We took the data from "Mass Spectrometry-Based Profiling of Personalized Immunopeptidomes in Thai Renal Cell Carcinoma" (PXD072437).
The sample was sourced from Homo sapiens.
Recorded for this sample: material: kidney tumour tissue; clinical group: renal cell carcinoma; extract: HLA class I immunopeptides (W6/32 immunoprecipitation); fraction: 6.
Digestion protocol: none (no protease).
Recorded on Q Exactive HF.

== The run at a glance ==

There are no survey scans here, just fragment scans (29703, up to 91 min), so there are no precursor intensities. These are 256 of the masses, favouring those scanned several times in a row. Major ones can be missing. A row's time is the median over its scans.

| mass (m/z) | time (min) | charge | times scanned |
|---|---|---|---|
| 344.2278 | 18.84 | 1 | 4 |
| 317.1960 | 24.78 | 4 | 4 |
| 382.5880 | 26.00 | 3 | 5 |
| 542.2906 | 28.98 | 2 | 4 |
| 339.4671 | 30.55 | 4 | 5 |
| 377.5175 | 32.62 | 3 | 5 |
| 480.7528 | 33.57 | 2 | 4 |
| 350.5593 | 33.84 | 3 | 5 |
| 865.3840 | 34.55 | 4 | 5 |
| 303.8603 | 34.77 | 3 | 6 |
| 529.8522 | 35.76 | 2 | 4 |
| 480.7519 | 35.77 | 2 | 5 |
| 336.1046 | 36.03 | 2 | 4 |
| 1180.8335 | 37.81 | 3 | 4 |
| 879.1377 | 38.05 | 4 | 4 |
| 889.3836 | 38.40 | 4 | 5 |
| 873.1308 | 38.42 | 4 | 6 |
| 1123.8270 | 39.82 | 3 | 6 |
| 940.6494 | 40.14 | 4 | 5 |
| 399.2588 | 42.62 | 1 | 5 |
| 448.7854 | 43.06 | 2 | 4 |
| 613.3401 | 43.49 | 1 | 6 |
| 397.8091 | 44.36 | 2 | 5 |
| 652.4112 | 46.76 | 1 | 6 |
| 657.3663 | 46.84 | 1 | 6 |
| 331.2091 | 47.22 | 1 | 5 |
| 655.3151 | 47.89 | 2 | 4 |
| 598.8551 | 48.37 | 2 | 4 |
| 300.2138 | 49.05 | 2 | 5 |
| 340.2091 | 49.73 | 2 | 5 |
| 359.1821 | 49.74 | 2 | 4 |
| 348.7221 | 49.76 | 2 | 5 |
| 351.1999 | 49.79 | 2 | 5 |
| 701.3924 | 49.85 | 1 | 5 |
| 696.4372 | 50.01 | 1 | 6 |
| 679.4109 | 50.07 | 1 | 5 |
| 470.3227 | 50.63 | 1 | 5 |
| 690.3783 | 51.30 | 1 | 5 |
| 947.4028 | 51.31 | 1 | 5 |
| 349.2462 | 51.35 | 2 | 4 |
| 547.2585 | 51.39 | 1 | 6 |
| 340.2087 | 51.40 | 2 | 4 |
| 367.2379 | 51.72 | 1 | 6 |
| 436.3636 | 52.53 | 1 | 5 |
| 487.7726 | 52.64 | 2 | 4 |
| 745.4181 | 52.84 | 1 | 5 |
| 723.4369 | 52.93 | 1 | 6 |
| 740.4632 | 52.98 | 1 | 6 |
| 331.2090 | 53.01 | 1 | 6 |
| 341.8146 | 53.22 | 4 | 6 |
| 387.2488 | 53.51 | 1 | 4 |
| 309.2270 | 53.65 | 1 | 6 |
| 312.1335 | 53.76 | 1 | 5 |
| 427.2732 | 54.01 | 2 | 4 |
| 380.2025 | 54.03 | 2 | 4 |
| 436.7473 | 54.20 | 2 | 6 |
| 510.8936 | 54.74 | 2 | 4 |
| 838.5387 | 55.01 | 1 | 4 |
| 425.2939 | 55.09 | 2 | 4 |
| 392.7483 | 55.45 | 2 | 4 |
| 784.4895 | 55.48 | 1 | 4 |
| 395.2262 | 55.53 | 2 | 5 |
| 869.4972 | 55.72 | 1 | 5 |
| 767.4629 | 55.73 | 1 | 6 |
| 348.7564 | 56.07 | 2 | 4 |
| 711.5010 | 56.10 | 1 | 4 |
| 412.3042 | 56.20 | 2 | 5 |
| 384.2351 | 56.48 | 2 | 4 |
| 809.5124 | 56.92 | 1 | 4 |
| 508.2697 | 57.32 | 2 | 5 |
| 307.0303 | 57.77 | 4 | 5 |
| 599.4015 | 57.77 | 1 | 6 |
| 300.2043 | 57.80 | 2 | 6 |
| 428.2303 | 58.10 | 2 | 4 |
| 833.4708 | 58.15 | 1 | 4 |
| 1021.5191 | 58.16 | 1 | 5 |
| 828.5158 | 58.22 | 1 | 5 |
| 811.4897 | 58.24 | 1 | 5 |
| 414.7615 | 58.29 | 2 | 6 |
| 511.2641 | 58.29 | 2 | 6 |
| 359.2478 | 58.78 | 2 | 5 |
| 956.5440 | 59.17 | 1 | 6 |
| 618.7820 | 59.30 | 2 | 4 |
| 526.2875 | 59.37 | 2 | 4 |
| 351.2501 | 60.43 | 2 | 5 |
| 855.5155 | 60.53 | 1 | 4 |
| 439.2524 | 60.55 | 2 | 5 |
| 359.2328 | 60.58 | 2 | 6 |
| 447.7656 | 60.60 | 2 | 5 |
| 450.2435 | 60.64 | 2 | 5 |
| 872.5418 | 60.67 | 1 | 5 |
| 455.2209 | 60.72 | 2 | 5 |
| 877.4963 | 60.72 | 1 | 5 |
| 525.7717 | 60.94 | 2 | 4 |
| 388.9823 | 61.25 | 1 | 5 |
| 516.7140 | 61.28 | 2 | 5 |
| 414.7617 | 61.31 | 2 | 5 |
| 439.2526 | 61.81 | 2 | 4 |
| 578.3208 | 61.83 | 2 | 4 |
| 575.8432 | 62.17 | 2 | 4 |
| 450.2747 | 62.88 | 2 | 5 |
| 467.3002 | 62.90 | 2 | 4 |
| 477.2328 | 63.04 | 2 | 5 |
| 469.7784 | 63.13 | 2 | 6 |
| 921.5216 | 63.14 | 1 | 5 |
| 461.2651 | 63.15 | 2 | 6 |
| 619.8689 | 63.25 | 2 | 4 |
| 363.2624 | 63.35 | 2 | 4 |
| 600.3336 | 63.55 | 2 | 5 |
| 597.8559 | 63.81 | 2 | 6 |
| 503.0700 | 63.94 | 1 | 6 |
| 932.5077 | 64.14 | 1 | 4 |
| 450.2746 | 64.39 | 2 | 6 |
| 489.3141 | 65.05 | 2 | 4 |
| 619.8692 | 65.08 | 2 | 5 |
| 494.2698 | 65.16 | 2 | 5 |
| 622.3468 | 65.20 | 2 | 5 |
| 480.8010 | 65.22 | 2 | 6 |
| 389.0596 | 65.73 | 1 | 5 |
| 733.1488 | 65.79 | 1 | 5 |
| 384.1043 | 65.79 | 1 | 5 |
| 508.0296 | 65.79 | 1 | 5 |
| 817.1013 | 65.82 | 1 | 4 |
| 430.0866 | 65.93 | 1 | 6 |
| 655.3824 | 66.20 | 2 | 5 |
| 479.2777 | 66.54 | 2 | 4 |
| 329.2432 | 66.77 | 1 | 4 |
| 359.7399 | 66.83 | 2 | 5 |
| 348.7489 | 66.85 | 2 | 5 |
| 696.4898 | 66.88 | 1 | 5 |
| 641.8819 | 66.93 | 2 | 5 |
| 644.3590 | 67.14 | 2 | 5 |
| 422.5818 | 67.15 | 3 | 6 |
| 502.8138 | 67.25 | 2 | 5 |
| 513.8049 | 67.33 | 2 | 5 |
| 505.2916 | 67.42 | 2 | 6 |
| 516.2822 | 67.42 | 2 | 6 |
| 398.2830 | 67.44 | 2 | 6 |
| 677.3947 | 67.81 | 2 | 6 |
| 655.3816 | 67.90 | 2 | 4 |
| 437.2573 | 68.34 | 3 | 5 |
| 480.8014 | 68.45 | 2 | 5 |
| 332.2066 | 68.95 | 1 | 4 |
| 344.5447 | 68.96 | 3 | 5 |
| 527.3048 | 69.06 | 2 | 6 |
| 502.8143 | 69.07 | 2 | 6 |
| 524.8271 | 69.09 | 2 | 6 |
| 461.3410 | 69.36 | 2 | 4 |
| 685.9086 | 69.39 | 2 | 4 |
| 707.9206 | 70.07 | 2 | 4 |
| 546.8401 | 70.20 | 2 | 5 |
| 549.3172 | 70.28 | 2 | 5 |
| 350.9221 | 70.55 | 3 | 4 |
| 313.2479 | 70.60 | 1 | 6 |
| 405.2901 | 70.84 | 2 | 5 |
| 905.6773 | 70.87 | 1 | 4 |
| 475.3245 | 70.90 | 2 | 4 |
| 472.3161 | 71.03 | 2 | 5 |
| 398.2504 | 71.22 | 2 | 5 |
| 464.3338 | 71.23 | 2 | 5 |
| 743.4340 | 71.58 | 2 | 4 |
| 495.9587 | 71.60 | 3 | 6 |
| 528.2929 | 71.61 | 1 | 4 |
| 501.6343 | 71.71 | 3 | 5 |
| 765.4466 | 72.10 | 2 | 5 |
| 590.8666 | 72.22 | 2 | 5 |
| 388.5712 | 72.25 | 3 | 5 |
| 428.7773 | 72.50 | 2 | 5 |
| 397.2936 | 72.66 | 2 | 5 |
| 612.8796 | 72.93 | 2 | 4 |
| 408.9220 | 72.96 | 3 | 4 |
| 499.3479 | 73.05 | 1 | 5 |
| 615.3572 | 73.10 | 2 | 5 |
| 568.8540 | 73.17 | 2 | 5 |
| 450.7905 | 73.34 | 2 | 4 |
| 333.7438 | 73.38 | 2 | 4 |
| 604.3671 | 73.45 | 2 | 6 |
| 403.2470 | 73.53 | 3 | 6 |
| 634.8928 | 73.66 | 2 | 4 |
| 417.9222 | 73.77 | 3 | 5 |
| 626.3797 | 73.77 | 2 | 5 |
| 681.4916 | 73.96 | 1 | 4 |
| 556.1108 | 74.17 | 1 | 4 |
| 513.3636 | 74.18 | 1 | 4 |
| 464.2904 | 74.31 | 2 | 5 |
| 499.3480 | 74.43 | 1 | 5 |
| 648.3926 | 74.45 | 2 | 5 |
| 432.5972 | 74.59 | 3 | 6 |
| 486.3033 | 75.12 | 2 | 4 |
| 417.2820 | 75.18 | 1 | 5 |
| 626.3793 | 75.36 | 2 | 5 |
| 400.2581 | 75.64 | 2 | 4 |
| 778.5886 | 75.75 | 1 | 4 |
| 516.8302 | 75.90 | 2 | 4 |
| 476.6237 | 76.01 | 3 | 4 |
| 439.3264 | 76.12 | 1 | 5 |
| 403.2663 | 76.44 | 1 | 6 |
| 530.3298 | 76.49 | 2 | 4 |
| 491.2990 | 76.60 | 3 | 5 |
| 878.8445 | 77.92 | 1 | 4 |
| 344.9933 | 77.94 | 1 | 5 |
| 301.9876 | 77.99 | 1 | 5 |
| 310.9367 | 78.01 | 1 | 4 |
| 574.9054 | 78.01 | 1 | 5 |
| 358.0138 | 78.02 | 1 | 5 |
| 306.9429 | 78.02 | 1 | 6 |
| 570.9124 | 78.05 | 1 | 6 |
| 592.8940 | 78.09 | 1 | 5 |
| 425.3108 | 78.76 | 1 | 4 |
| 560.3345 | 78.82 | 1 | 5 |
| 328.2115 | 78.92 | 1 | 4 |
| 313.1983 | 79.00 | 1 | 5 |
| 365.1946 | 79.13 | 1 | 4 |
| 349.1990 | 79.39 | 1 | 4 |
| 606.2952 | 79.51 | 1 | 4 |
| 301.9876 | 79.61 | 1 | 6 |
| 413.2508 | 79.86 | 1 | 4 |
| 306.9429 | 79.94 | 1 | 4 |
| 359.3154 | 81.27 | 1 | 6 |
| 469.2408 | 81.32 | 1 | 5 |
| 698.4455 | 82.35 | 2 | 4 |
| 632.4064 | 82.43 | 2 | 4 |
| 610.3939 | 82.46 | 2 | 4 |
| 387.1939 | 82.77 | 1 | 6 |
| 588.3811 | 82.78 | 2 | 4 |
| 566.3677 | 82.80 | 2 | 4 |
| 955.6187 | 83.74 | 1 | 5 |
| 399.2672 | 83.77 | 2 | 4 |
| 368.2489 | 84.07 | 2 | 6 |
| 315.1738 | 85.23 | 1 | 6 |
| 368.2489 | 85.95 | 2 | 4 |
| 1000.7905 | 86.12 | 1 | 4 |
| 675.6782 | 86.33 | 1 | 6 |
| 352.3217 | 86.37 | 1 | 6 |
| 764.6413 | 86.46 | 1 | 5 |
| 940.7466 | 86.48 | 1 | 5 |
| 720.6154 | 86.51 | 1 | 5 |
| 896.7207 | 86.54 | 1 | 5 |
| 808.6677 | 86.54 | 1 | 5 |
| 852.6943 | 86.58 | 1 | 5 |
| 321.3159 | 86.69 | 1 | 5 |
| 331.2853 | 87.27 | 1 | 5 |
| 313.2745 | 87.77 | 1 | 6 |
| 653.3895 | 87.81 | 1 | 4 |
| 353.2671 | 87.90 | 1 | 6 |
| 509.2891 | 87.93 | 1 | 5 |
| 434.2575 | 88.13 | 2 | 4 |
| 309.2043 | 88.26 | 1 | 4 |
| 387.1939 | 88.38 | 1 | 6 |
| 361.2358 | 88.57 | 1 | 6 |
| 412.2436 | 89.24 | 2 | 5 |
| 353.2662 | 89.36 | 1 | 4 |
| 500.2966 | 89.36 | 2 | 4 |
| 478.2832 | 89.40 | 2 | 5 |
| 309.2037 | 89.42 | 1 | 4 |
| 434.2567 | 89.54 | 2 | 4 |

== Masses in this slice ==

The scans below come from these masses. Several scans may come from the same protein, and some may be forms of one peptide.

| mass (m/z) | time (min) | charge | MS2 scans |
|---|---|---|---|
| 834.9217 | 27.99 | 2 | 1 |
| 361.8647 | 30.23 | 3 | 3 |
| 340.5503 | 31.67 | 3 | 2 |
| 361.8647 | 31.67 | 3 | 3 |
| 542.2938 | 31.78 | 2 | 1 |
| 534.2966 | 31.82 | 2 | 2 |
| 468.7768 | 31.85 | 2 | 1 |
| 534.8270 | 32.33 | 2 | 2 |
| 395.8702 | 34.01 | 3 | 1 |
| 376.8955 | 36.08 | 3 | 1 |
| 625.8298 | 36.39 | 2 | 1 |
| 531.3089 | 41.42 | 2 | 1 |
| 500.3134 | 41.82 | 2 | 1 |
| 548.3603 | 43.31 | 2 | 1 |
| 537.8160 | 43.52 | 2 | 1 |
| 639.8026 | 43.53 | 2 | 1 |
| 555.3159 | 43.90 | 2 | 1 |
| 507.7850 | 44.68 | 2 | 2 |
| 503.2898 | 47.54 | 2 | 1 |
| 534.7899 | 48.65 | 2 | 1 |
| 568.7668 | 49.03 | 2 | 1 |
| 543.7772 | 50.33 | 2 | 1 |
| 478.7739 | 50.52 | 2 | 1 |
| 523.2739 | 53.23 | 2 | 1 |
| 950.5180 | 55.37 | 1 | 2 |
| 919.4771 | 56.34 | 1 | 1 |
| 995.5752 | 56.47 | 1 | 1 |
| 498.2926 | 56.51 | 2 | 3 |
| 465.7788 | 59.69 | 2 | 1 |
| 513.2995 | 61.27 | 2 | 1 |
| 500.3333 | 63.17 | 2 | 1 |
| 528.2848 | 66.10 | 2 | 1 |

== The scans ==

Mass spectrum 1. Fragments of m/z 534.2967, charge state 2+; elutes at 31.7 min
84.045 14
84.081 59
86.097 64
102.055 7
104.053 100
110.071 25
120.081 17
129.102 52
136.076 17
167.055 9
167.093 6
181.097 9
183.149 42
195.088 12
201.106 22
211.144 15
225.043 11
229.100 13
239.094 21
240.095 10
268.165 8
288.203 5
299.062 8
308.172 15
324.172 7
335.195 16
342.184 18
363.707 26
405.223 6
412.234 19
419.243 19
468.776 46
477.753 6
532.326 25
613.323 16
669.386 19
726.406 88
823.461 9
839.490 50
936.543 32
Peptide matches:
- MPLGHIMRL: very high, 99%
From: Prolyl hydroxylase EGLN3 (EGLN3, Q9H6Z9)
Fragment annotation: imm(L/I) at 86.097, imm(M) at 104.053, imm(H) at 110.071, GH-CO internal at 167.093, PL-CO internal at 183.149, GH internal at 195.088, a2 at 201.106, PL internal at 211.144, b2 at 229.100, PLG internal at 268.165, y2 at 288.203, LGH internal at 308.172, b3-H2O at 324.172, y5++ at 335.195, b3 at 342.184, y6++ at 363.707, PLGH internal at 405.223, y3 at 419.243, y8++ at 468.776, y4 at 532.326, y5 at 669.386, y6 at 726.406, y7 at 839.490, y8 at 936.543

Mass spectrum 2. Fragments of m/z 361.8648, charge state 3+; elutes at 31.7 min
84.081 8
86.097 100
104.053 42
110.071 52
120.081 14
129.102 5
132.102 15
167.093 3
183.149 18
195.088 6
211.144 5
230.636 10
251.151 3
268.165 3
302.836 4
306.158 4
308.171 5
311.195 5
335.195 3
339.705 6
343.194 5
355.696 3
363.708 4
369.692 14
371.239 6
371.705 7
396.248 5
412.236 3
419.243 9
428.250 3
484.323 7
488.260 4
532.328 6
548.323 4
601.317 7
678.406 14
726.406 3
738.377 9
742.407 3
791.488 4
Compared with scan 1, this peptide measures about 15.99 Da heavier. Recurring here: scan 1's y3, y4, y5++, y6 and y6++.
Peptide matches:
- M[+15.9949]PLGHIMRL: high, 85%
- MPLGHIM[+15.9949]RL: very low, 10%
Positional isomers that this scan does not fully resolve.
From: Prolyl hydroxylase EGLN3 (EGLN3, Q9H6Z9)
Fragment annotation for the leading candidate: imm(L/I) at 86.097, imm(M) at 104.053, imm(H) at 110.071, y1 at 132.102, GH-CO internal at 167.093, PL-CO internal at 183.149, GH internal at 195.088, PL internal at 211.144, HI internal at 251.151, PLG internal at 268.165, LGH internal at 308.171, y5++ at 335.195, y6++ at 363.708, y3 at 419.243, b5-CH4SO at 488.260, y4 at 532.328, y6 at 726.406

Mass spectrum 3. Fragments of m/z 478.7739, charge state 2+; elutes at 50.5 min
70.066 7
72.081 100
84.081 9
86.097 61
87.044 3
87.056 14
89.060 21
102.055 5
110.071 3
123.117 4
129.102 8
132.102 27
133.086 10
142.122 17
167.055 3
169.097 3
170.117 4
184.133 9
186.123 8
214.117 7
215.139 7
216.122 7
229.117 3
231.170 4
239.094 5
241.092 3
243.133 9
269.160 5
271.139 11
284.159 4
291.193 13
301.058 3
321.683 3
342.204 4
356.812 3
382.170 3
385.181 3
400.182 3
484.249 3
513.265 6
Peptide matches:
- IEVNGVNVL: moderate, 75%
From: Na(+)/H(+) exchange regulatory cofactor NHE-RF3 (PDZK1, Q5T2W1) (or a close relative), if the peptide is right
Fragment annotation: imm(V) at 72.081, imm(L/I) at 86.097, imm(N) at 87.056, imm(E) at 102.055, y1 at 132.102, VN-CO internal at 186.123, VN internal at 214.117, a2 at 215.139, EV internal at 229.117, y2 at 231.170, b2 at 243.133, VNG internal at 271.139, b3 at 342.204, NGVN internal at 385.181, EVNG internal at 400.182, b5 at 513.265

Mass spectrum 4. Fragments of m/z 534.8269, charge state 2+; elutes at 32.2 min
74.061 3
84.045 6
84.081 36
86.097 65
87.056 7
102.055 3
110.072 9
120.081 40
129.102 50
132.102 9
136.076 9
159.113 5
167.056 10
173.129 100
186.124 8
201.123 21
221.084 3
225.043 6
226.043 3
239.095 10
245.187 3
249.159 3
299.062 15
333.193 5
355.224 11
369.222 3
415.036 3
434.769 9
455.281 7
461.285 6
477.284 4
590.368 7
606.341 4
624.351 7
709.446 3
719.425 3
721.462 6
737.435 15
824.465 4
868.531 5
Peptide matches:
- SLFGKKYIL: low, 50%
- KKGYLSFLI: very low, 5%
More than one sequence is compatible with the scan.
From: Four and a half LIM domains protein 2 (FHL2, Q14192), if the peptide is right
Fragment annotation for the leading candidate: imm(K-NH3) at 84.081, imm(L/I) at 86.097, imm(F) at 120.081, y1 at 132.102, imm(Y) at 136.076, a2 at 173.129, GK internal at 186.124, b2 at 201.123, y2 at 245.187, FGK internal at 333.193, y7++ at 434.769, FGKK internal at 461.285, GKKY internal at 477.284, y6 at 721.462, b7 at 824.465, y7 at 868.531

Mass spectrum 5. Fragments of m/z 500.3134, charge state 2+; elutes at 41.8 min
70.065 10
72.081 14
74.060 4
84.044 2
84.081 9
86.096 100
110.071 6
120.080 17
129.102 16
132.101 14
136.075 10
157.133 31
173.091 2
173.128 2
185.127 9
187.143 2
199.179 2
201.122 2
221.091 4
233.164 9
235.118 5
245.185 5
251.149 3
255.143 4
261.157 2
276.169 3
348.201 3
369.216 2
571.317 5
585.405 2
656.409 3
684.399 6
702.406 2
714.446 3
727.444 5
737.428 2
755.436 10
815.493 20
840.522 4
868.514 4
Peptide matches:
- ALTERLALI: low, 60%
- ALTRELAII: low, 40%
More than one sequence is compatible with the scan.
From: Phosphoserine phosphatase (PSPH, P78330), if the peptide is right
Fragment annotation for the leading candidate: imm(T) at 74.060, imm(E-H2O) at 84.044, imm(L/I) at 86.096, y1 at 132.101, a2 at 157.133, b2 at 185.127, y2 at 245.185, b7-H2O++ at 369.216, b5 at 571.317, y5 at 585.405, a6 at 656.409, b6 at 684.399, y6 at 714.446, a7 at 727.444, b7-H2O at 737.428, b7 at 755.436, y7 at 815.493, a8 at 840.522, b8 at 868.514

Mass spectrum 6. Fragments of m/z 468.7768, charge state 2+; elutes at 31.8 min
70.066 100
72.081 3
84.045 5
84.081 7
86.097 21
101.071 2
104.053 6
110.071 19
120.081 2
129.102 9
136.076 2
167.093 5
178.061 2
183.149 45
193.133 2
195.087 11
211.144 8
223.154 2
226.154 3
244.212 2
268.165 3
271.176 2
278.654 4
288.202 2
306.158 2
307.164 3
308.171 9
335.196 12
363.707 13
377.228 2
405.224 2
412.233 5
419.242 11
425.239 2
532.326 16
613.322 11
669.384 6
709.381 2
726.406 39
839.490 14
Compared with scan 1, the neutral mass is about 131.04 Da lighter. Recurring here: scan 1's y2, y3, y4, y5, y5++, y6, y6++ and y7. Shifted by that mass: scan 1's b3 to 211.144 (b2 here).
Peptide matches:
- PLGHIMRL: very high, 99%
From: Prolyl hydroxylase EGLN3 (EGLN3, Q9H6Z9)
Fragment annotation: imm(P) at 70.066, imm(L/I) at 86.097, imm(M) at 104.053, imm(H) at 110.071, GH-CO internal at 167.093, a2 at 183.149, b2-H2O at 193.133, GH internal at 195.087, b2 at 211.144, b3 at 268.165, y2-NH3 at 271.176, y2 at 288.202, LGH internal at 308.171, y5++ at 335.196, y6++ at 363.707, a4 at 377.228, b4 at 405.224, y3 at 419.242, y4 at 532.326, y5 at 669.384, y6-NH3 at 709.381, y6 at 726.406, y7 at 839.490

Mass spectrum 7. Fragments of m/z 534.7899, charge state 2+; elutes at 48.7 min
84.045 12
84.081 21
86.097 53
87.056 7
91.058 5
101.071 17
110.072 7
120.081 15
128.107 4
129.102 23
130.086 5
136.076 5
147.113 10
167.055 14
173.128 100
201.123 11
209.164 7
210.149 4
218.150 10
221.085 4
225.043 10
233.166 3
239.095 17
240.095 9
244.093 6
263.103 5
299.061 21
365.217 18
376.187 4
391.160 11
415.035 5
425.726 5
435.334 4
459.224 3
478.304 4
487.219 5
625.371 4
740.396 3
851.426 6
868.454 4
Peptide matches:
- SIQDFIFAK: very high, 99%
From: DNA polymerase zeta catalytic subunit (REV3L, O60673)
Fragment annotation: imm(Q-NH3) at 84.045, imm(K-NH3) at 84.081, imm(L/I) at 86.097, imm(Q) at 101.071, imm(F) at 120.081, y1-H2O at 129.102, y1-NH3 at 130.086, y1 at 147.113, a2 at 173.128, b2 at 201.123, y2 at 218.150, QD internal at 244.093, DF internal at 263.103, y3 at 365.217, DFI internal at 376.187, QDF internal at 391.160, y7-H2O++ at 425.726, y4 at 478.304, y5 at 625.371, y6 at 740.396, b7 at 851.426, y7 at 868.454

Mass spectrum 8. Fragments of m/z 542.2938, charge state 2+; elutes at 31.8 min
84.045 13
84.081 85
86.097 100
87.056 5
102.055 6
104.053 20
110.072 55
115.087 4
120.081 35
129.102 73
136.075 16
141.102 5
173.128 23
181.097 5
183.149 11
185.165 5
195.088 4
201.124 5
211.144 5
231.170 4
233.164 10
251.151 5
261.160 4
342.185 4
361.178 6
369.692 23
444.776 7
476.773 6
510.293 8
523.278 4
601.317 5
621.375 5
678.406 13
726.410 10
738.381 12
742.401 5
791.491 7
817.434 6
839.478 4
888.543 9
Relative to scan 1, the neutral mass is about 15.99 Da heavier. Shared peaks include scan 1's b3. Shifted by that mass, divided by the ion's charge: scan 1's y6 to 742.401, y8++ to 476.773.
Peptide matches:
- MPLGHIM[+15.9949]RL: moderate, 75%
- M[+15.9949]PLGHIMRL: very low, 10%
Positional isomers that this scan does not fully resolve.
From: Prolyl hydroxylase EGLN3 (EGLN3, Q9H6Z9)
Fragment annotation for the leading candidate: imm(L/I) at 86.097, imm(M) at 104.053, imm(H) at 110.072, b3 at 342.185, y8-CH4SO++ at 444.776, y8++ at 476.773, precursor-CH4SO++ at 510.293, y6-CH4SO at 678.406, y6 at 742.401, y7-CH4SO at 791.491, y8-CH4SO at 888.543

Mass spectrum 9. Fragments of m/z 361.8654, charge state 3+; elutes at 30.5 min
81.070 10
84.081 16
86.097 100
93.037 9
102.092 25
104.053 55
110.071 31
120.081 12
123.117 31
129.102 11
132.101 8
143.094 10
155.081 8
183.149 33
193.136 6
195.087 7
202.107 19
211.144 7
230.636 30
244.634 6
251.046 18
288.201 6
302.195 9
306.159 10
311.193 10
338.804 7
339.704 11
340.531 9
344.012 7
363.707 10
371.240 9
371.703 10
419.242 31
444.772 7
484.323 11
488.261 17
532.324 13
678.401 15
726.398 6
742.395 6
The same precursor as scan 2. Recurring here: scan 2's y1, y3, y4, y6 and y6++.
Peptide matches:
- M[+15.9949]PLGHIMRL: high, 95%
From: Prolyl hydroxylase EGLN3 (EGLN3, Q9H6Z9)
Fragment annotation: imm(L/I) at 86.097, imm(M) at 104.053, imm(H) at 110.071, y1 at 132.101, y2 at 288.201, precursor-CH4SO+++ at 340.531, y6++ at 363.707, y3 at 419.242, b5-CH4SO at 488.261, y4 at 532.324, y6 at 726.398

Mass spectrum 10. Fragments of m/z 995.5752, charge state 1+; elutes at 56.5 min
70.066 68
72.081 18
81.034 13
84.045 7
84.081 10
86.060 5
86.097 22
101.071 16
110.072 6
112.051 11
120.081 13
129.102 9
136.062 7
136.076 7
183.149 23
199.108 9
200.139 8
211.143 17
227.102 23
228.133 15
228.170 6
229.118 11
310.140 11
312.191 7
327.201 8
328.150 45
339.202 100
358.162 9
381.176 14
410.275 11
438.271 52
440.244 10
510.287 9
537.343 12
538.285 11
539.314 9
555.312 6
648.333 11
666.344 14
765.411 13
Peptide matches:
- PETPIQVVL: very high, 99%
From: Kinesin-like protein KIF12 (KIF12, Q96FN5)
Fragment annotation: imm(P) at 70.066, imm(V) at 72.081, imm(E-H2O) at 84.045, imm(L/I) at 86.097, imm(Q) at 101.071, a2 at 199.108, b2 at 227.102, TPI internal at 312.191, QVV internal at 327.201, b3 at 328.150, PIQ internal at 339.202, PIQV internal at 438.271, a5 at 510.287, b5 at 538.285, b6-H2O at 648.333, b6 at 666.344, b7 at 765.411

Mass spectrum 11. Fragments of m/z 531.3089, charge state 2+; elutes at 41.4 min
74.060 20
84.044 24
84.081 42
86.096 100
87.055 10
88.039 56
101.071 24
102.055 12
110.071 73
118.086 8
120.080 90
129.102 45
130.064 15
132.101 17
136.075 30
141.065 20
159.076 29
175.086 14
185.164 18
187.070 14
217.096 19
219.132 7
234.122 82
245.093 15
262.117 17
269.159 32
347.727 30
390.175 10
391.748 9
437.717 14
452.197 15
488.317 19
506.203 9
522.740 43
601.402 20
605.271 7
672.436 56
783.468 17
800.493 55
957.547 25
Peptide matches:
- NFQAIRVTL: very high, 99%
From: Protein ARV1 (ARV1, Q9H2C2)
Fragment annotation: imm(T) at 74.060, imm(Q-NH3) at 84.044, imm(L/I) at 86.096, a1 at 87.055, imm(Q) at 101.071, imm(F) at 120.080, y1 at 132.101, a2 at 234.122, b2-NH3 at 245.093, b2 at 262.117, b3 at 390.175, y7-H2O++ at 391.748, y4 at 488.317, y5 at 601.402, y6 at 672.436, y7-NH3 at 783.468, y7 at 800.493

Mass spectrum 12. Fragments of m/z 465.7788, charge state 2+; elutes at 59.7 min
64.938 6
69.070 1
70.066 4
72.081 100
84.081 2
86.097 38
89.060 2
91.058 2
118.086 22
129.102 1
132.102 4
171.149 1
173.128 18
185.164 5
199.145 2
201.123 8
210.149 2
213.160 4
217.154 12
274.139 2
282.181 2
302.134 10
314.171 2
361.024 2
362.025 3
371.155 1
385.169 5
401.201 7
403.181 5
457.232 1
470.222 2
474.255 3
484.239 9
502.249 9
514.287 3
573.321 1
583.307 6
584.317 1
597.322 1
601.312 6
Peptide matches:
- SLSDVVIVV: very high, 99%
From: Long-chain specific acyl-CoA dehydrogenase, mitochondrial (ACADL, P28330)
Fragment annotation: imm(V) at 72.081, imm(L/I) at 86.097, y1 at 118.086, a2 at 173.128, VI-CO internal at 185.164, y2-H2O at 199.145, b2 at 201.123, VI internal at 213.160, y2 at 217.154, SDV internal at 302.134, DVV internal at 314.171, b4-H2O at 385.169, SDVV internal at 401.201, b4 at 403.181, a5 at 474.255, b5-H2O at 484.239, b5 at 502.249, a6 at 573.321, b6-H2O at 583.307, b6 at 601.312

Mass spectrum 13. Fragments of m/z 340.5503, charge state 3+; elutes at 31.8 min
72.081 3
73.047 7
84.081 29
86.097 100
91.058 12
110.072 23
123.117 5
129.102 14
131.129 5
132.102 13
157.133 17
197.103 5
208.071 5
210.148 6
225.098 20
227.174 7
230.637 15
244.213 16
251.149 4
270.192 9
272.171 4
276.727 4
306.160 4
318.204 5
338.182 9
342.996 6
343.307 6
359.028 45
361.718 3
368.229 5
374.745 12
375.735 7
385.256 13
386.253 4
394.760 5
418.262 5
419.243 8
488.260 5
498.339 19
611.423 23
Peptide matches:
- ALSHLLPRL: very high, 99%
From: Exocyst complex component 3-like protein (EXOC3L1, Q86VI1)
Fragment annotation: imm(L/I) at 86.097, imm(H) at 110.072, y1 at 132.102, a2 at 157.133, SH-CO internal at 197.103, SH internal at 225.098, LL internal at 227.174, HL internal at 251.149, y2-H2O at 270.192, LSH internal at 338.182, y3-NH3 at 368.229, y6++ at 374.745, y3 at 385.256, y7++ at 418.262, y4 at 498.339, y5 at 611.423

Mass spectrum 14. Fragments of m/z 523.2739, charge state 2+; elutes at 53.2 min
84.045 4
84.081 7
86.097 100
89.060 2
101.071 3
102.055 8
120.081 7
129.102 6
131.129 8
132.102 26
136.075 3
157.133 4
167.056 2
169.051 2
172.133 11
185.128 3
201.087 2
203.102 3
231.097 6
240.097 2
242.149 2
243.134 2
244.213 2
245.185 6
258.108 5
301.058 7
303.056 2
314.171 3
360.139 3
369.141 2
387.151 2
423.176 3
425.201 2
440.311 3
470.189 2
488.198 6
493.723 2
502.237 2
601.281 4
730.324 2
Peptide matches:
- TEEQIEALL: high, 85%
- TEEQLEIAL: very low, 15%
More than one sequence is compatible with the scan.
From: DNA-directed RNA polymerase III subunit RPC9 (CRCP, O75575)
Fragment annotation for the leading candidate: imm(E-H2O) at 84.045, imm(L/I) at 86.097, imm(Q) at 101.071, imm(E) at 102.055, y1 at 132.102, AL-CO internal at 157.133, AL internal at 185.128, EA internal at 201.087, a2 at 203.102, b2 at 231.097, EQ-H2O internal at 240.097, QI internal at 242.149, IE internal at 243.134, y2 at 245.185, EQ internal at 258.108, IEA internal at 314.171, b3 at 360.139, EEQ-H2O internal at 369.141, EEQ internal at 387.151, b4-H2O at 470.189, b4 at 488.198, b5 at 601.281, b6 at 730.324

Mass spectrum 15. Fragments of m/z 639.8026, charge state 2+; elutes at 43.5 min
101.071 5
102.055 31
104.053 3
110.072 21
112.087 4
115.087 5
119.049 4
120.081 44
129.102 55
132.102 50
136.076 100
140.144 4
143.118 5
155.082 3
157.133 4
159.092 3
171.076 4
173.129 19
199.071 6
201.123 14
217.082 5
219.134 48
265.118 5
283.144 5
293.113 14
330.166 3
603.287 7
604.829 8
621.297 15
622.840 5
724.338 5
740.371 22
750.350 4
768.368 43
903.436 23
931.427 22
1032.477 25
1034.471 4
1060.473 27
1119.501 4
Peptide matches:
- REFSTFYESL: very high, 99%
From: Serine-protein kinase ATM (ATM, Q13315)
Fragment annotation: imm(E) at 102.055, imm(R-NH3) at 112.087, imm(F) at 120.081, y1 at 132.102, imm(Y) at 136.076, ES-H2O internal at 199.071, y2-H2O at 201.123, ES internal at 217.082, y2 at 219.134, YE-CO internal at 265.118, YE internal at 293.113, y3-H2O at 330.166, b5-H2O at 603.287, b5 at 621.297, a6 at 740.371, b6-H2O at 750.350, b6 at 768.368, a7 at 903.436, b7 at 931.427, a8 at 1032.477, b8 at 1060.473

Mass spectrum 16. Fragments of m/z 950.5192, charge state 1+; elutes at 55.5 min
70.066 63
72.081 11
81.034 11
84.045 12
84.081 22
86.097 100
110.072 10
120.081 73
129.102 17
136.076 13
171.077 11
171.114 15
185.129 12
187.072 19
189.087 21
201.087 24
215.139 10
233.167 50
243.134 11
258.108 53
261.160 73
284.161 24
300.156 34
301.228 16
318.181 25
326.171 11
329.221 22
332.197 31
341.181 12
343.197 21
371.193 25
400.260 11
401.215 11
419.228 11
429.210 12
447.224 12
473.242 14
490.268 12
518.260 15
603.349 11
Peptide matches:
- FLAEGLSTL: high, 90%
From: DENN domain-containing protein 2D (DENND2D, Q9H6A0)
Fragment annotation: imm(E-H2O) at 84.045, imm(L/I) at 86.097, imm(F) at 120.081, y2-H2O at 215.139, a2 at 233.167, AEG internal at 258.108, b2 at 261.160, EGL internal at 300.156, b3 at 332.197, LAEG internal at 371.193, a5 at 490.268, b5 at 518.260

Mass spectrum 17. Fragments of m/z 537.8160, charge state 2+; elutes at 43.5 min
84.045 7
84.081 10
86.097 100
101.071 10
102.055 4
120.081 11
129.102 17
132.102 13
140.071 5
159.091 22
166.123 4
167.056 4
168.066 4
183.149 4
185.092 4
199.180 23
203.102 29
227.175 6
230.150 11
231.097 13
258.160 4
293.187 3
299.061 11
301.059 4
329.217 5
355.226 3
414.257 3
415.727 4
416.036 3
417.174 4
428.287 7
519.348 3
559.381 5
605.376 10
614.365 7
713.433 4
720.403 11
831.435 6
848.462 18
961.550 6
Peptide matches:
- ILQDGRIFI: high, 90%
- TEWVTKVVL: very low, 5%
More than one sequence is compatible with the scan.
Fragment annotation for the leading candidate: imm(Q-NH3) at 84.045, imm(L/I) at 86.097, imm(Q) at 101.071, imm(F) at 120.081, y1 at 132.102, a2 at 199.180, b2 at 227.175, y7-H2O++ at 415.727, y5 at 605.376, y6 at 720.403, y7-NH3 at 831.435, y7 at 848.462, y8 at 961.550

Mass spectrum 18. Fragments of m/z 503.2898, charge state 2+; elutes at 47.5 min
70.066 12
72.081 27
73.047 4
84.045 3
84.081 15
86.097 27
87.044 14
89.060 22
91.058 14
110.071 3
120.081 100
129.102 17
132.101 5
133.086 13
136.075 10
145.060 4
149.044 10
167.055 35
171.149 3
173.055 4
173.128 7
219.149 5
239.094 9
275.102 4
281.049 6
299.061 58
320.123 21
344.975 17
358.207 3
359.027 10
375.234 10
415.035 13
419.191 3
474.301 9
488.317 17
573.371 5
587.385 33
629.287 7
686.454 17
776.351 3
Peptide matches:
- DGFVVISRI: very high, 99%
From: Lymphatic vessel endothelial hyaluronic acid receptor 1 (LYVE1, Q9Y5Y7)
Fragment annotation: imm(V) at 72.081, imm(L/I) at 86.097, imm(F) at 120.081, y1 at 132.101, a2 at 145.060, b2 at 173.055, b3 at 320.123, y3-NH3 at 358.207, y3 at 375.234, b4 at 419.191, y4 at 488.317, y5 at 587.385, y6 at 686.454

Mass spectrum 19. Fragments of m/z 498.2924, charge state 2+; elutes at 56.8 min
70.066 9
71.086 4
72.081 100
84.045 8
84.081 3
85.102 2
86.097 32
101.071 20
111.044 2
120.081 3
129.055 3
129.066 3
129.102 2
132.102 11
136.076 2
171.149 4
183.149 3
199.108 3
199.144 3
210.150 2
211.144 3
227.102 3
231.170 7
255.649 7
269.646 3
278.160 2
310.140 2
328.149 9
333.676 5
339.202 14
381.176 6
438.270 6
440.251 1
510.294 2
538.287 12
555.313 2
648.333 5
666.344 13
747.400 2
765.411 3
The same neutral mass as scan 10, at another charge and at about the same time. The peaks in common include that scan's b2, b3, b5, b6 and b7.
Peptide matches:
- PETPIQVVL: very high, 99%
From: Kinesin-like protein KIF12 (KIF12, Q96FN5)
Fragment annotation: imm(P) at 70.066, imm(V) at 72.081, imm(E-H2O) at 84.045, imm(L/I) at 86.097, imm(Q) at 101.071, y1 at 132.102, VV-CO internal at 171.149, PI-CO internal at 183.149, a2 at 199.108, VV internal at 199.144, PI internal at 211.144, b2 at 227.102, y2 at 231.170, b3-H2O at 310.140, b3 at 328.149, PIQ internal at 339.202, PIQV internal at 438.270, TPIQ internal at 440.251, a5 at 510.294, b5 at 538.287, b6-H2O at 648.333, b6 at 666.344, b7-H2O at 747.400, b7 at 765.411

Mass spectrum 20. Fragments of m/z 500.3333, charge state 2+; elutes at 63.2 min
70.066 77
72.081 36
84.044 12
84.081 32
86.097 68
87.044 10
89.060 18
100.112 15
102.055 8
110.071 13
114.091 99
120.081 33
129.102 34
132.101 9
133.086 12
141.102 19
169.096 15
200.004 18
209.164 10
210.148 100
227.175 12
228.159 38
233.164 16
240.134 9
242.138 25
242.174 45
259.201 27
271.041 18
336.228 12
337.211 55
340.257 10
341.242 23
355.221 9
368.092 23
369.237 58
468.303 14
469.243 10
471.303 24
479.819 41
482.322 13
Peptide matches: not identified

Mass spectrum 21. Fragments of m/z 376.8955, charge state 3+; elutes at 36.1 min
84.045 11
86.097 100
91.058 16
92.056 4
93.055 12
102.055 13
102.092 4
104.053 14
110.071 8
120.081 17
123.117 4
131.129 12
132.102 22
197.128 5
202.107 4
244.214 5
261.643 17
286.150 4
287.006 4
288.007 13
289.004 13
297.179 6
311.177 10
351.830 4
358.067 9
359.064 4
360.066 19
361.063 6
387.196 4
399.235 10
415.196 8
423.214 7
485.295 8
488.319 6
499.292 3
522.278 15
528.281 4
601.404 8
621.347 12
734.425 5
Peptide matches:
- REELLRISL: very high, 99%
From: Katanin p60 ATPase-containing subunit A1 (KATNA1, O75449)
Fragment annotation: imm(E-H2O) at 84.045, imm(L/I) at 86.097, imm(E) at 102.055, y1 at 132.102, b2 at 286.150, a3 at 387.196, b6++ at 399.235, b3 at 415.196, y4 at 488.319, b8++ at 499.292, b4 at 528.281, y5 at 601.404

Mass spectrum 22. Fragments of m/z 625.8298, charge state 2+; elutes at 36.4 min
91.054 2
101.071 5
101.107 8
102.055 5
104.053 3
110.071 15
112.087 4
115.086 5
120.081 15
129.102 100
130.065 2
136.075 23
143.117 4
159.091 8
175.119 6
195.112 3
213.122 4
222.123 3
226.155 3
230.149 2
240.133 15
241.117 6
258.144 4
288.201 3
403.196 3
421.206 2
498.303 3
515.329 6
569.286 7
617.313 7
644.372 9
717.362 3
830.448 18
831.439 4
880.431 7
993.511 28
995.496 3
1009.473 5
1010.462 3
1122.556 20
Peptide matches:
- KEYWENLRI: very high, 99%
From: Betaine--homocysteine S-methyltransferase 1 (BHMT, Q93088)
Fragment annotation: a1 at 101.107, imm(E) at 102.055, imm(R-NH3) at 112.087, imm(Y) at 136.075, imm(W) at 159.091, a2 at 230.149, b2-H2O at 240.133, b2-NH3 at 241.117, b2 at 258.144, y2 at 288.201, b3-H2O at 403.196, b3 at 421.206, y4-NH3 at 498.303, y4 at 515.329, precursor-NH3++ at 617.313, y5 at 644.372, y6 at 830.448, y7 at 993.511, y8 at 1122.556

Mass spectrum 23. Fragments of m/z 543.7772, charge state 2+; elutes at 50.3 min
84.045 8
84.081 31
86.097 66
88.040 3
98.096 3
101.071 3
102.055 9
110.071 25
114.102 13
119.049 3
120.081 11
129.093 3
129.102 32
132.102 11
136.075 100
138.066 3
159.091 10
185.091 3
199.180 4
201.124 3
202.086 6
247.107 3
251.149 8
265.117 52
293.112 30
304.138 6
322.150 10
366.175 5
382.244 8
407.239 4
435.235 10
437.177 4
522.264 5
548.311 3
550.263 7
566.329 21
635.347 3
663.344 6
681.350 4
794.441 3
Peptide matches:
- YELDPSHLL: very high, 99%
From: Guanine nucleotide exchange protein SMCR8 (SMCR8, Q8TEV9)
Fragment annotation: imm(E-H2O) at 84.045, imm(L/I) at 86.097, imm(D) at 88.040, imm(E) at 102.055, imm(H) at 110.071, y1 at 132.102, imm(Y) at 136.075, PS internal at 185.091, HL internal at 251.149, a2 at 265.117, b2 at 293.112, PSH-H2O internal at 304.138, PSH internal at 322.150, y3 at 382.244, PSHL internal at 435.235, DPSH internal at 437.177, y5-H2O at 548.311, y5 at 566.329, y6-H2O at 663.344, y6 at 681.350, y7 at 794.441

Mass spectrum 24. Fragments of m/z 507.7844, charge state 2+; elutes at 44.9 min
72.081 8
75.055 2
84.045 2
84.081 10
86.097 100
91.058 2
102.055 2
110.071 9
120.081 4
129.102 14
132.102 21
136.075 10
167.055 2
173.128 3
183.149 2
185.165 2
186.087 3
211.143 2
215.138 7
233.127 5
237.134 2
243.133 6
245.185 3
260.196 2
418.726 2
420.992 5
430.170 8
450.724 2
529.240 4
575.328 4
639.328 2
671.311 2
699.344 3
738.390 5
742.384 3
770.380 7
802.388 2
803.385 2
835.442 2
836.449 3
Peptide matches:
- YEHVLGALL: high, 85%
From: Phosphatidylinositol 4-phosphate 3-kinase C2 domain-containing subunit alpha (PIK3C2A, O00443)
Fragment annotation: imm(V) at 72.081, imm(E-H2O) at 84.045, imm(L/I) at 86.097, imm(E) at 102.055, imm(H) at 110.071, y1 at 132.102, imm(Y) at 136.075, HV internal at 237.134, y2 at 245.185, b3 at 430.170, b4 at 529.240, b6 at 699.344, a7 at 742.384, b7 at 770.380

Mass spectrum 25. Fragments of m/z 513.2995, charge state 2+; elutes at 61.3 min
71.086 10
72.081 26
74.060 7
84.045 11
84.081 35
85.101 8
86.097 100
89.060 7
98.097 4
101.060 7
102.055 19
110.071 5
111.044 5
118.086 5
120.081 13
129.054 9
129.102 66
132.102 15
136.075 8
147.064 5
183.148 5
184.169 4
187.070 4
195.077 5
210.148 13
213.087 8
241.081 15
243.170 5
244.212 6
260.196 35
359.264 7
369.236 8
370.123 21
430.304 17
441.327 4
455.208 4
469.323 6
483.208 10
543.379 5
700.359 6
Peptide matches:
- [-17.0265]-QEELIAVKL: very high, 99%
From: Ecotropic viral integration site 5 protein homolog (EVI5, O60447)
Fragment annotation: imm(V) at 72.081, a1 at 84.045, imm(K-NH3) at 84.081, imm(L/I) at 86.097, imm(E) at 102.055, y1 at 132.102, a2 at 213.087, b2 at 241.081, y2-NH3 at 243.170, y2 at 260.196, y3 at 359.264, b3 at 370.123, y4 at 430.304, b4 at 483.208

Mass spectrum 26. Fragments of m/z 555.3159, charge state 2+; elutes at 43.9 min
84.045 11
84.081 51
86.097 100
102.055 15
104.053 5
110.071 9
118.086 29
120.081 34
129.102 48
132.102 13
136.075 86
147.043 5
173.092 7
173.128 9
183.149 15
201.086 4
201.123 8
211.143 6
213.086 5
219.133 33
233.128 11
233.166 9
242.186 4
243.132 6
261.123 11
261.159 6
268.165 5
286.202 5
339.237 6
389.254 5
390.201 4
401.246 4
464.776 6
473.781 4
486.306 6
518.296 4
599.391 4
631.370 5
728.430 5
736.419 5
Peptide matches:
- YPIKFIETV: very high, 99%
From: Transmembrane protein 47 (TMEM47, Q9BQJ4)
Fragment annotation: imm(E-H2O) at 84.045, imm(K-NH3) at 84.081, imm(L/I) at 86.097, imm(E) at 102.055, y1 at 118.086, imm(F) at 120.081, imm(Y) at 136.075, PI-CO internal at 183.149, y2-H2O at 201.123, PI internal at 211.143, y2 at 219.133, a2 at 233.128, IK internal at 242.186, IE internal at 243.132, b2 at 261.123, FI internal at 261.159, PIK internal at 339.237, IKF internal at 389.254, FIE internal at 390.201, y8-H2O++ at 464.776, y8++ at 473.781, PIKF internal at 486.306, KFIE internal at 518.296, PIKFI internal at 599.391, b5-H2O at 631.370, PIKFIE internal at 728.430, y6 at 736.419

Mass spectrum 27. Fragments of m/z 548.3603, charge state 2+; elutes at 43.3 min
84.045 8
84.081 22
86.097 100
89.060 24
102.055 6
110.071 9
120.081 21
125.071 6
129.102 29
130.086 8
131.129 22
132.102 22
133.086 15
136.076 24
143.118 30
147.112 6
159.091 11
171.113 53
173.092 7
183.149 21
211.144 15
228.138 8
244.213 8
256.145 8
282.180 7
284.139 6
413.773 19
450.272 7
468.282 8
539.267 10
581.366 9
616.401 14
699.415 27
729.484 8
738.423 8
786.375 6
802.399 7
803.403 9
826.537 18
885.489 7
Peptide matches:
- AVVPLASVIVK: very high, 99%
From: Integrator complex subunit 13 (INTS13, Q9NVM9)
Fragment annotation: imm(K-NH3) at 84.081, imm(L/I) at 86.097, y1-H2O at 129.102, y1-NH3 at 130.086, a2 at 143.118, y1 at 147.112, b2 at 171.113, PLA internal at 282.180, y8++ at 413.773, PLASV internal at 468.282, PLASVI internal at 581.366, y6 at 616.401, y7 at 729.484, y8 at 826.537

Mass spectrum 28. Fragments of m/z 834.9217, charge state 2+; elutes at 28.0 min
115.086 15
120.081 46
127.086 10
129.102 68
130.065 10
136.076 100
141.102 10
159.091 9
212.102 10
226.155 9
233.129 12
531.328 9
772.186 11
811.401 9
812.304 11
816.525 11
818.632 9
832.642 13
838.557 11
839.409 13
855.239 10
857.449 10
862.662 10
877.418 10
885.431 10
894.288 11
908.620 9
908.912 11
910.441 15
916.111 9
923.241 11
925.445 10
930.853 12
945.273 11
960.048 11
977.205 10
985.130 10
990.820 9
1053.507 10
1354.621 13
Peptide matches: unknown

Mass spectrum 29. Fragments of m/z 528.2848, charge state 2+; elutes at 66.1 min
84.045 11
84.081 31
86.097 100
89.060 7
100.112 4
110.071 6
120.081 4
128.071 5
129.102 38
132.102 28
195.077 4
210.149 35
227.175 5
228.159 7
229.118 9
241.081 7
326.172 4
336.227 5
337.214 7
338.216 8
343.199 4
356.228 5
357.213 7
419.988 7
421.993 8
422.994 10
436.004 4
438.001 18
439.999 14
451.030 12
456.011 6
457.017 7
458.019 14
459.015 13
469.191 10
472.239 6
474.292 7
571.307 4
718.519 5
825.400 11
Peptide matches:
- [-17.0265]-QEIDLKDVL: very high, 99%
From: Neuroserpin (SERPINI1, Q99574)
Fragment annotation: a1 at 84.045, imm(K-NH3) at 84.081, imm(L/I) at 86.097, y1 at 132.102, b2 at 241.081, a3 at 326.172, KDV internal at 343.199, DLK internal at 357.213, b4 at 469.191, DLKD internal at 472.239, y4 at 474.292, b7 at 825.400

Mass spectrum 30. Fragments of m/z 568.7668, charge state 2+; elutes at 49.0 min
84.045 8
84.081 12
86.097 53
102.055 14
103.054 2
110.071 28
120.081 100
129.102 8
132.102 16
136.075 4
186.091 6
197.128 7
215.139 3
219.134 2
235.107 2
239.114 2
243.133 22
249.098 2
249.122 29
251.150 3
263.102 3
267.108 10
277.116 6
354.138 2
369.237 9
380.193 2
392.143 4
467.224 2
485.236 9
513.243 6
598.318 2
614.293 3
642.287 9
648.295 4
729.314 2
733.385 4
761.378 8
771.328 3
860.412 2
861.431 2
Peptide matches:
- FEDFLHESL: very high, 99%
From: DNA-directed RNA polymerase III subunit RPC2 (POLR3B, Q9NW08)
Fragment annotation: imm(E-H2O) at 84.045, imm(L/I) at 86.097, imm(E) at 102.055, imm(H) at 110.071, imm(F) at 120.081, y1 at 132.102, y2 at 219.134, DF-CO internal at 235.107, HE-CO internal at 239.114, HE-H2O internal at 249.098, a2 at 249.122, LH internal at 251.150, DF internal at 263.102, HE internal at 267.108, b2 at 277.116, HES internal at 354.138, LHE internal at 380.193, b3 at 392.143, y4-H2O at 467.224, y4 at 485.236, DFLH internal at 513.243, y5 at 598.318, y7 at 860.412

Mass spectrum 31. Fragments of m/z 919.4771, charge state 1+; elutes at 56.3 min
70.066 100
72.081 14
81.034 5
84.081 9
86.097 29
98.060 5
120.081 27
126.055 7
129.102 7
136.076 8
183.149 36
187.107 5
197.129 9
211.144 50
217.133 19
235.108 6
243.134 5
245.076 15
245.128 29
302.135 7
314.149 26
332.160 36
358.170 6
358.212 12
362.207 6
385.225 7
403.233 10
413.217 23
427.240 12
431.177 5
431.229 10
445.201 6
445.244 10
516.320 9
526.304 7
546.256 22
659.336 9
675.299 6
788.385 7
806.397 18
Peptide matches:
- IPFSVDEI: very high, 99%
From: Nuclear factor erythroid 2-related factor 3 (NFE2L3, Q9Y4A8)
Fragment annotation: imm(P) at 70.066, imm(V) at 72.081, imm(L/I) at 86.097, imm(F) at 120.081, a2 at 183.149, SV internal at 187.107, b2 at 211.144, PF-CO internal at 217.133, FS internal at 235.108, y2-H2O at 243.134, DE internal at 245.076, PF internal at 245.128, SVD internal at 302.135, PFS-H2O internal at 314.149, PFS internal at 332.160, b3 at 358.212, b4-H2O at 427.240, SVDE internal at 431.177, PFSV internal at 431.229, b4 at 445.244, b5-H2O at 526.304, PFSVD internal at 546.256, b6 at 659.336, PFSVDE internal at 675.299, b7 at 788.385, y7 at 806.397

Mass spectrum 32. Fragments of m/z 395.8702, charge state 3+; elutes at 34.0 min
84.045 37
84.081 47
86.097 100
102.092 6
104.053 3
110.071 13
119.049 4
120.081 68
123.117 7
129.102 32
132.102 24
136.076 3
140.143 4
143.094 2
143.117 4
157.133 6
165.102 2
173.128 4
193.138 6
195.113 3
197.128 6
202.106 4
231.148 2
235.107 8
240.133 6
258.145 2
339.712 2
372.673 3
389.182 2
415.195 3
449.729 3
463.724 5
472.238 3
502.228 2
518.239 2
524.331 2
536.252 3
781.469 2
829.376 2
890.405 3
Peptide matches:
- KEMFKDFQL: very high, 98%
From: Disabled homolog 2 (DAB2, P98082)
Fragment annotation: imm(E-H2O) at 84.045, imm(K-NH3) at 84.081, imm(L/I) at 86.097, imm(M) at 104.053, imm(F) at 120.081, y1 at 132.102, b2-H2O at 240.133, b2 at 258.145, b3 at 389.182, b7++ at 463.724, b4-H2O at 518.239, b4 at 536.252

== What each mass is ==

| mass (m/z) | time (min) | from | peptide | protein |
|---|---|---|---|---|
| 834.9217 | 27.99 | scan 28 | unknown | - |
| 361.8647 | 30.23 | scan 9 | M[+15.9949]PLGHIMRL | EGLN3 |
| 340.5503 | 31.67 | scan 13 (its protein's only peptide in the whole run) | ALSHLLPRL | EXOC3L1 (rests on one peptide) |
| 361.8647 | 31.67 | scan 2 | M[+15.9949]PLGHIMRL (site uncertain) | EGLN3 |
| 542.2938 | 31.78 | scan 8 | MPLGHIM[+15.9949]RL (site uncertain) | EGLN3 |
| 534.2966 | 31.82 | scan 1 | MPLGHIMRL | EGLN3 |
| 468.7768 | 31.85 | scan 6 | PLGHIMRL | EGLN3 |
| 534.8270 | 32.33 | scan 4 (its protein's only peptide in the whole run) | SLFGKKYIL (only a guess) | FHL2, if the peptide is right (rests on one peptide) |
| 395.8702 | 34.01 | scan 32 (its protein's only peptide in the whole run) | KEMFKDFQL | DAB2 (rests on one peptide) |
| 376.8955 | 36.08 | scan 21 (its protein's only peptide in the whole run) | REELLRISL | KATNA1 (rests on one peptide) |
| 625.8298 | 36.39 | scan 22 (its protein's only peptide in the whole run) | KEYWENLRI | BHMT (rests on one peptide) |
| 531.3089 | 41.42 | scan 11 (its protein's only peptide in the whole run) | NFQAIRVTL | ARV1 (rests on one peptide) |
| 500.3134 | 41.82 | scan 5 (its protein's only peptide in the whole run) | ALTERLALI (uncertain) | PSPH, if the peptide is right (rests on one peptide) |
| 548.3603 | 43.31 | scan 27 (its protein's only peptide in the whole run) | AVVPLASVIVK | INTS13 (rests on one peptide) |
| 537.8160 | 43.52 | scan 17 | ILQDGRIFI | - |
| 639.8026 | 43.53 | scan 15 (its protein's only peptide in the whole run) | REFSTFYESL | ATM (rests on one peptide) |
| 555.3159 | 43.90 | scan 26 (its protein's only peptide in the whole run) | YPIKFIETV | TMEM47 (rests on one peptide) |
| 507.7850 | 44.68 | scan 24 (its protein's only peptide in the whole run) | YEHVLGALL | PIK3C2A (rests on one peptide) |
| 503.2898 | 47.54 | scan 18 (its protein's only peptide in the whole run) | DGFVVISRI | LYVE1 (rests on one peptide) |
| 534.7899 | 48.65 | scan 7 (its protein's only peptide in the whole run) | SIQDFIFAK | REV3L (rests on one peptide) |
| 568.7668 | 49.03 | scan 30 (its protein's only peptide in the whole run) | FEDFLHESL | POLR3B (rests on one peptide) |
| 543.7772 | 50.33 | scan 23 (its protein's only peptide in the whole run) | YELDPSHLL | SMCR8 (rests on one peptide) |
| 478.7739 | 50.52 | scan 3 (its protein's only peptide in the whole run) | IEVNGVNVL (uncertain) | PDZK1 (or a close relative), if the peptide is right (rests on one peptide) |
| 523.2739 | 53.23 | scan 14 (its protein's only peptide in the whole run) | TEEQIEALL | CRCP (rests on one peptide) |
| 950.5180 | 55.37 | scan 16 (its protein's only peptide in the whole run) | FLAEGLSTL | DENND2D (rests on one peptide) |
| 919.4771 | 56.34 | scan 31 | IPFSVDEI | NFE2L3 |
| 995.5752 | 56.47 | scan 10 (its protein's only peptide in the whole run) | PETPIQVVL | KIF12 (rests on one peptide) |
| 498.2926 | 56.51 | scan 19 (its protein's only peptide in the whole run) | PETPIQVVL | KIF12 (rests on one peptide) |
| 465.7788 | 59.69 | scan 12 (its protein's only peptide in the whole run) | SLSDVVIVV | ACADL (rests on one peptide) |
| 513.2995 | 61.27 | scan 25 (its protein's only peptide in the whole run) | [-17.0265]-QEELIAVKL | EVI5 (rests on one peptide) |
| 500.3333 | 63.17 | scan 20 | unknown | - |
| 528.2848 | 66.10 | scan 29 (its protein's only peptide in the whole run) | [-17.0265]-QEIDLKDVL | SERPINI1 (rests on one peptide) |

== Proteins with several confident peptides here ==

- Scans 1, 2, 6, 8 and 9: 2 peptides of Prolyl hydroxylase EGLN3 (EGLN3, Q9H6Z9). These scans cover residues 1-9 of its 239 residues.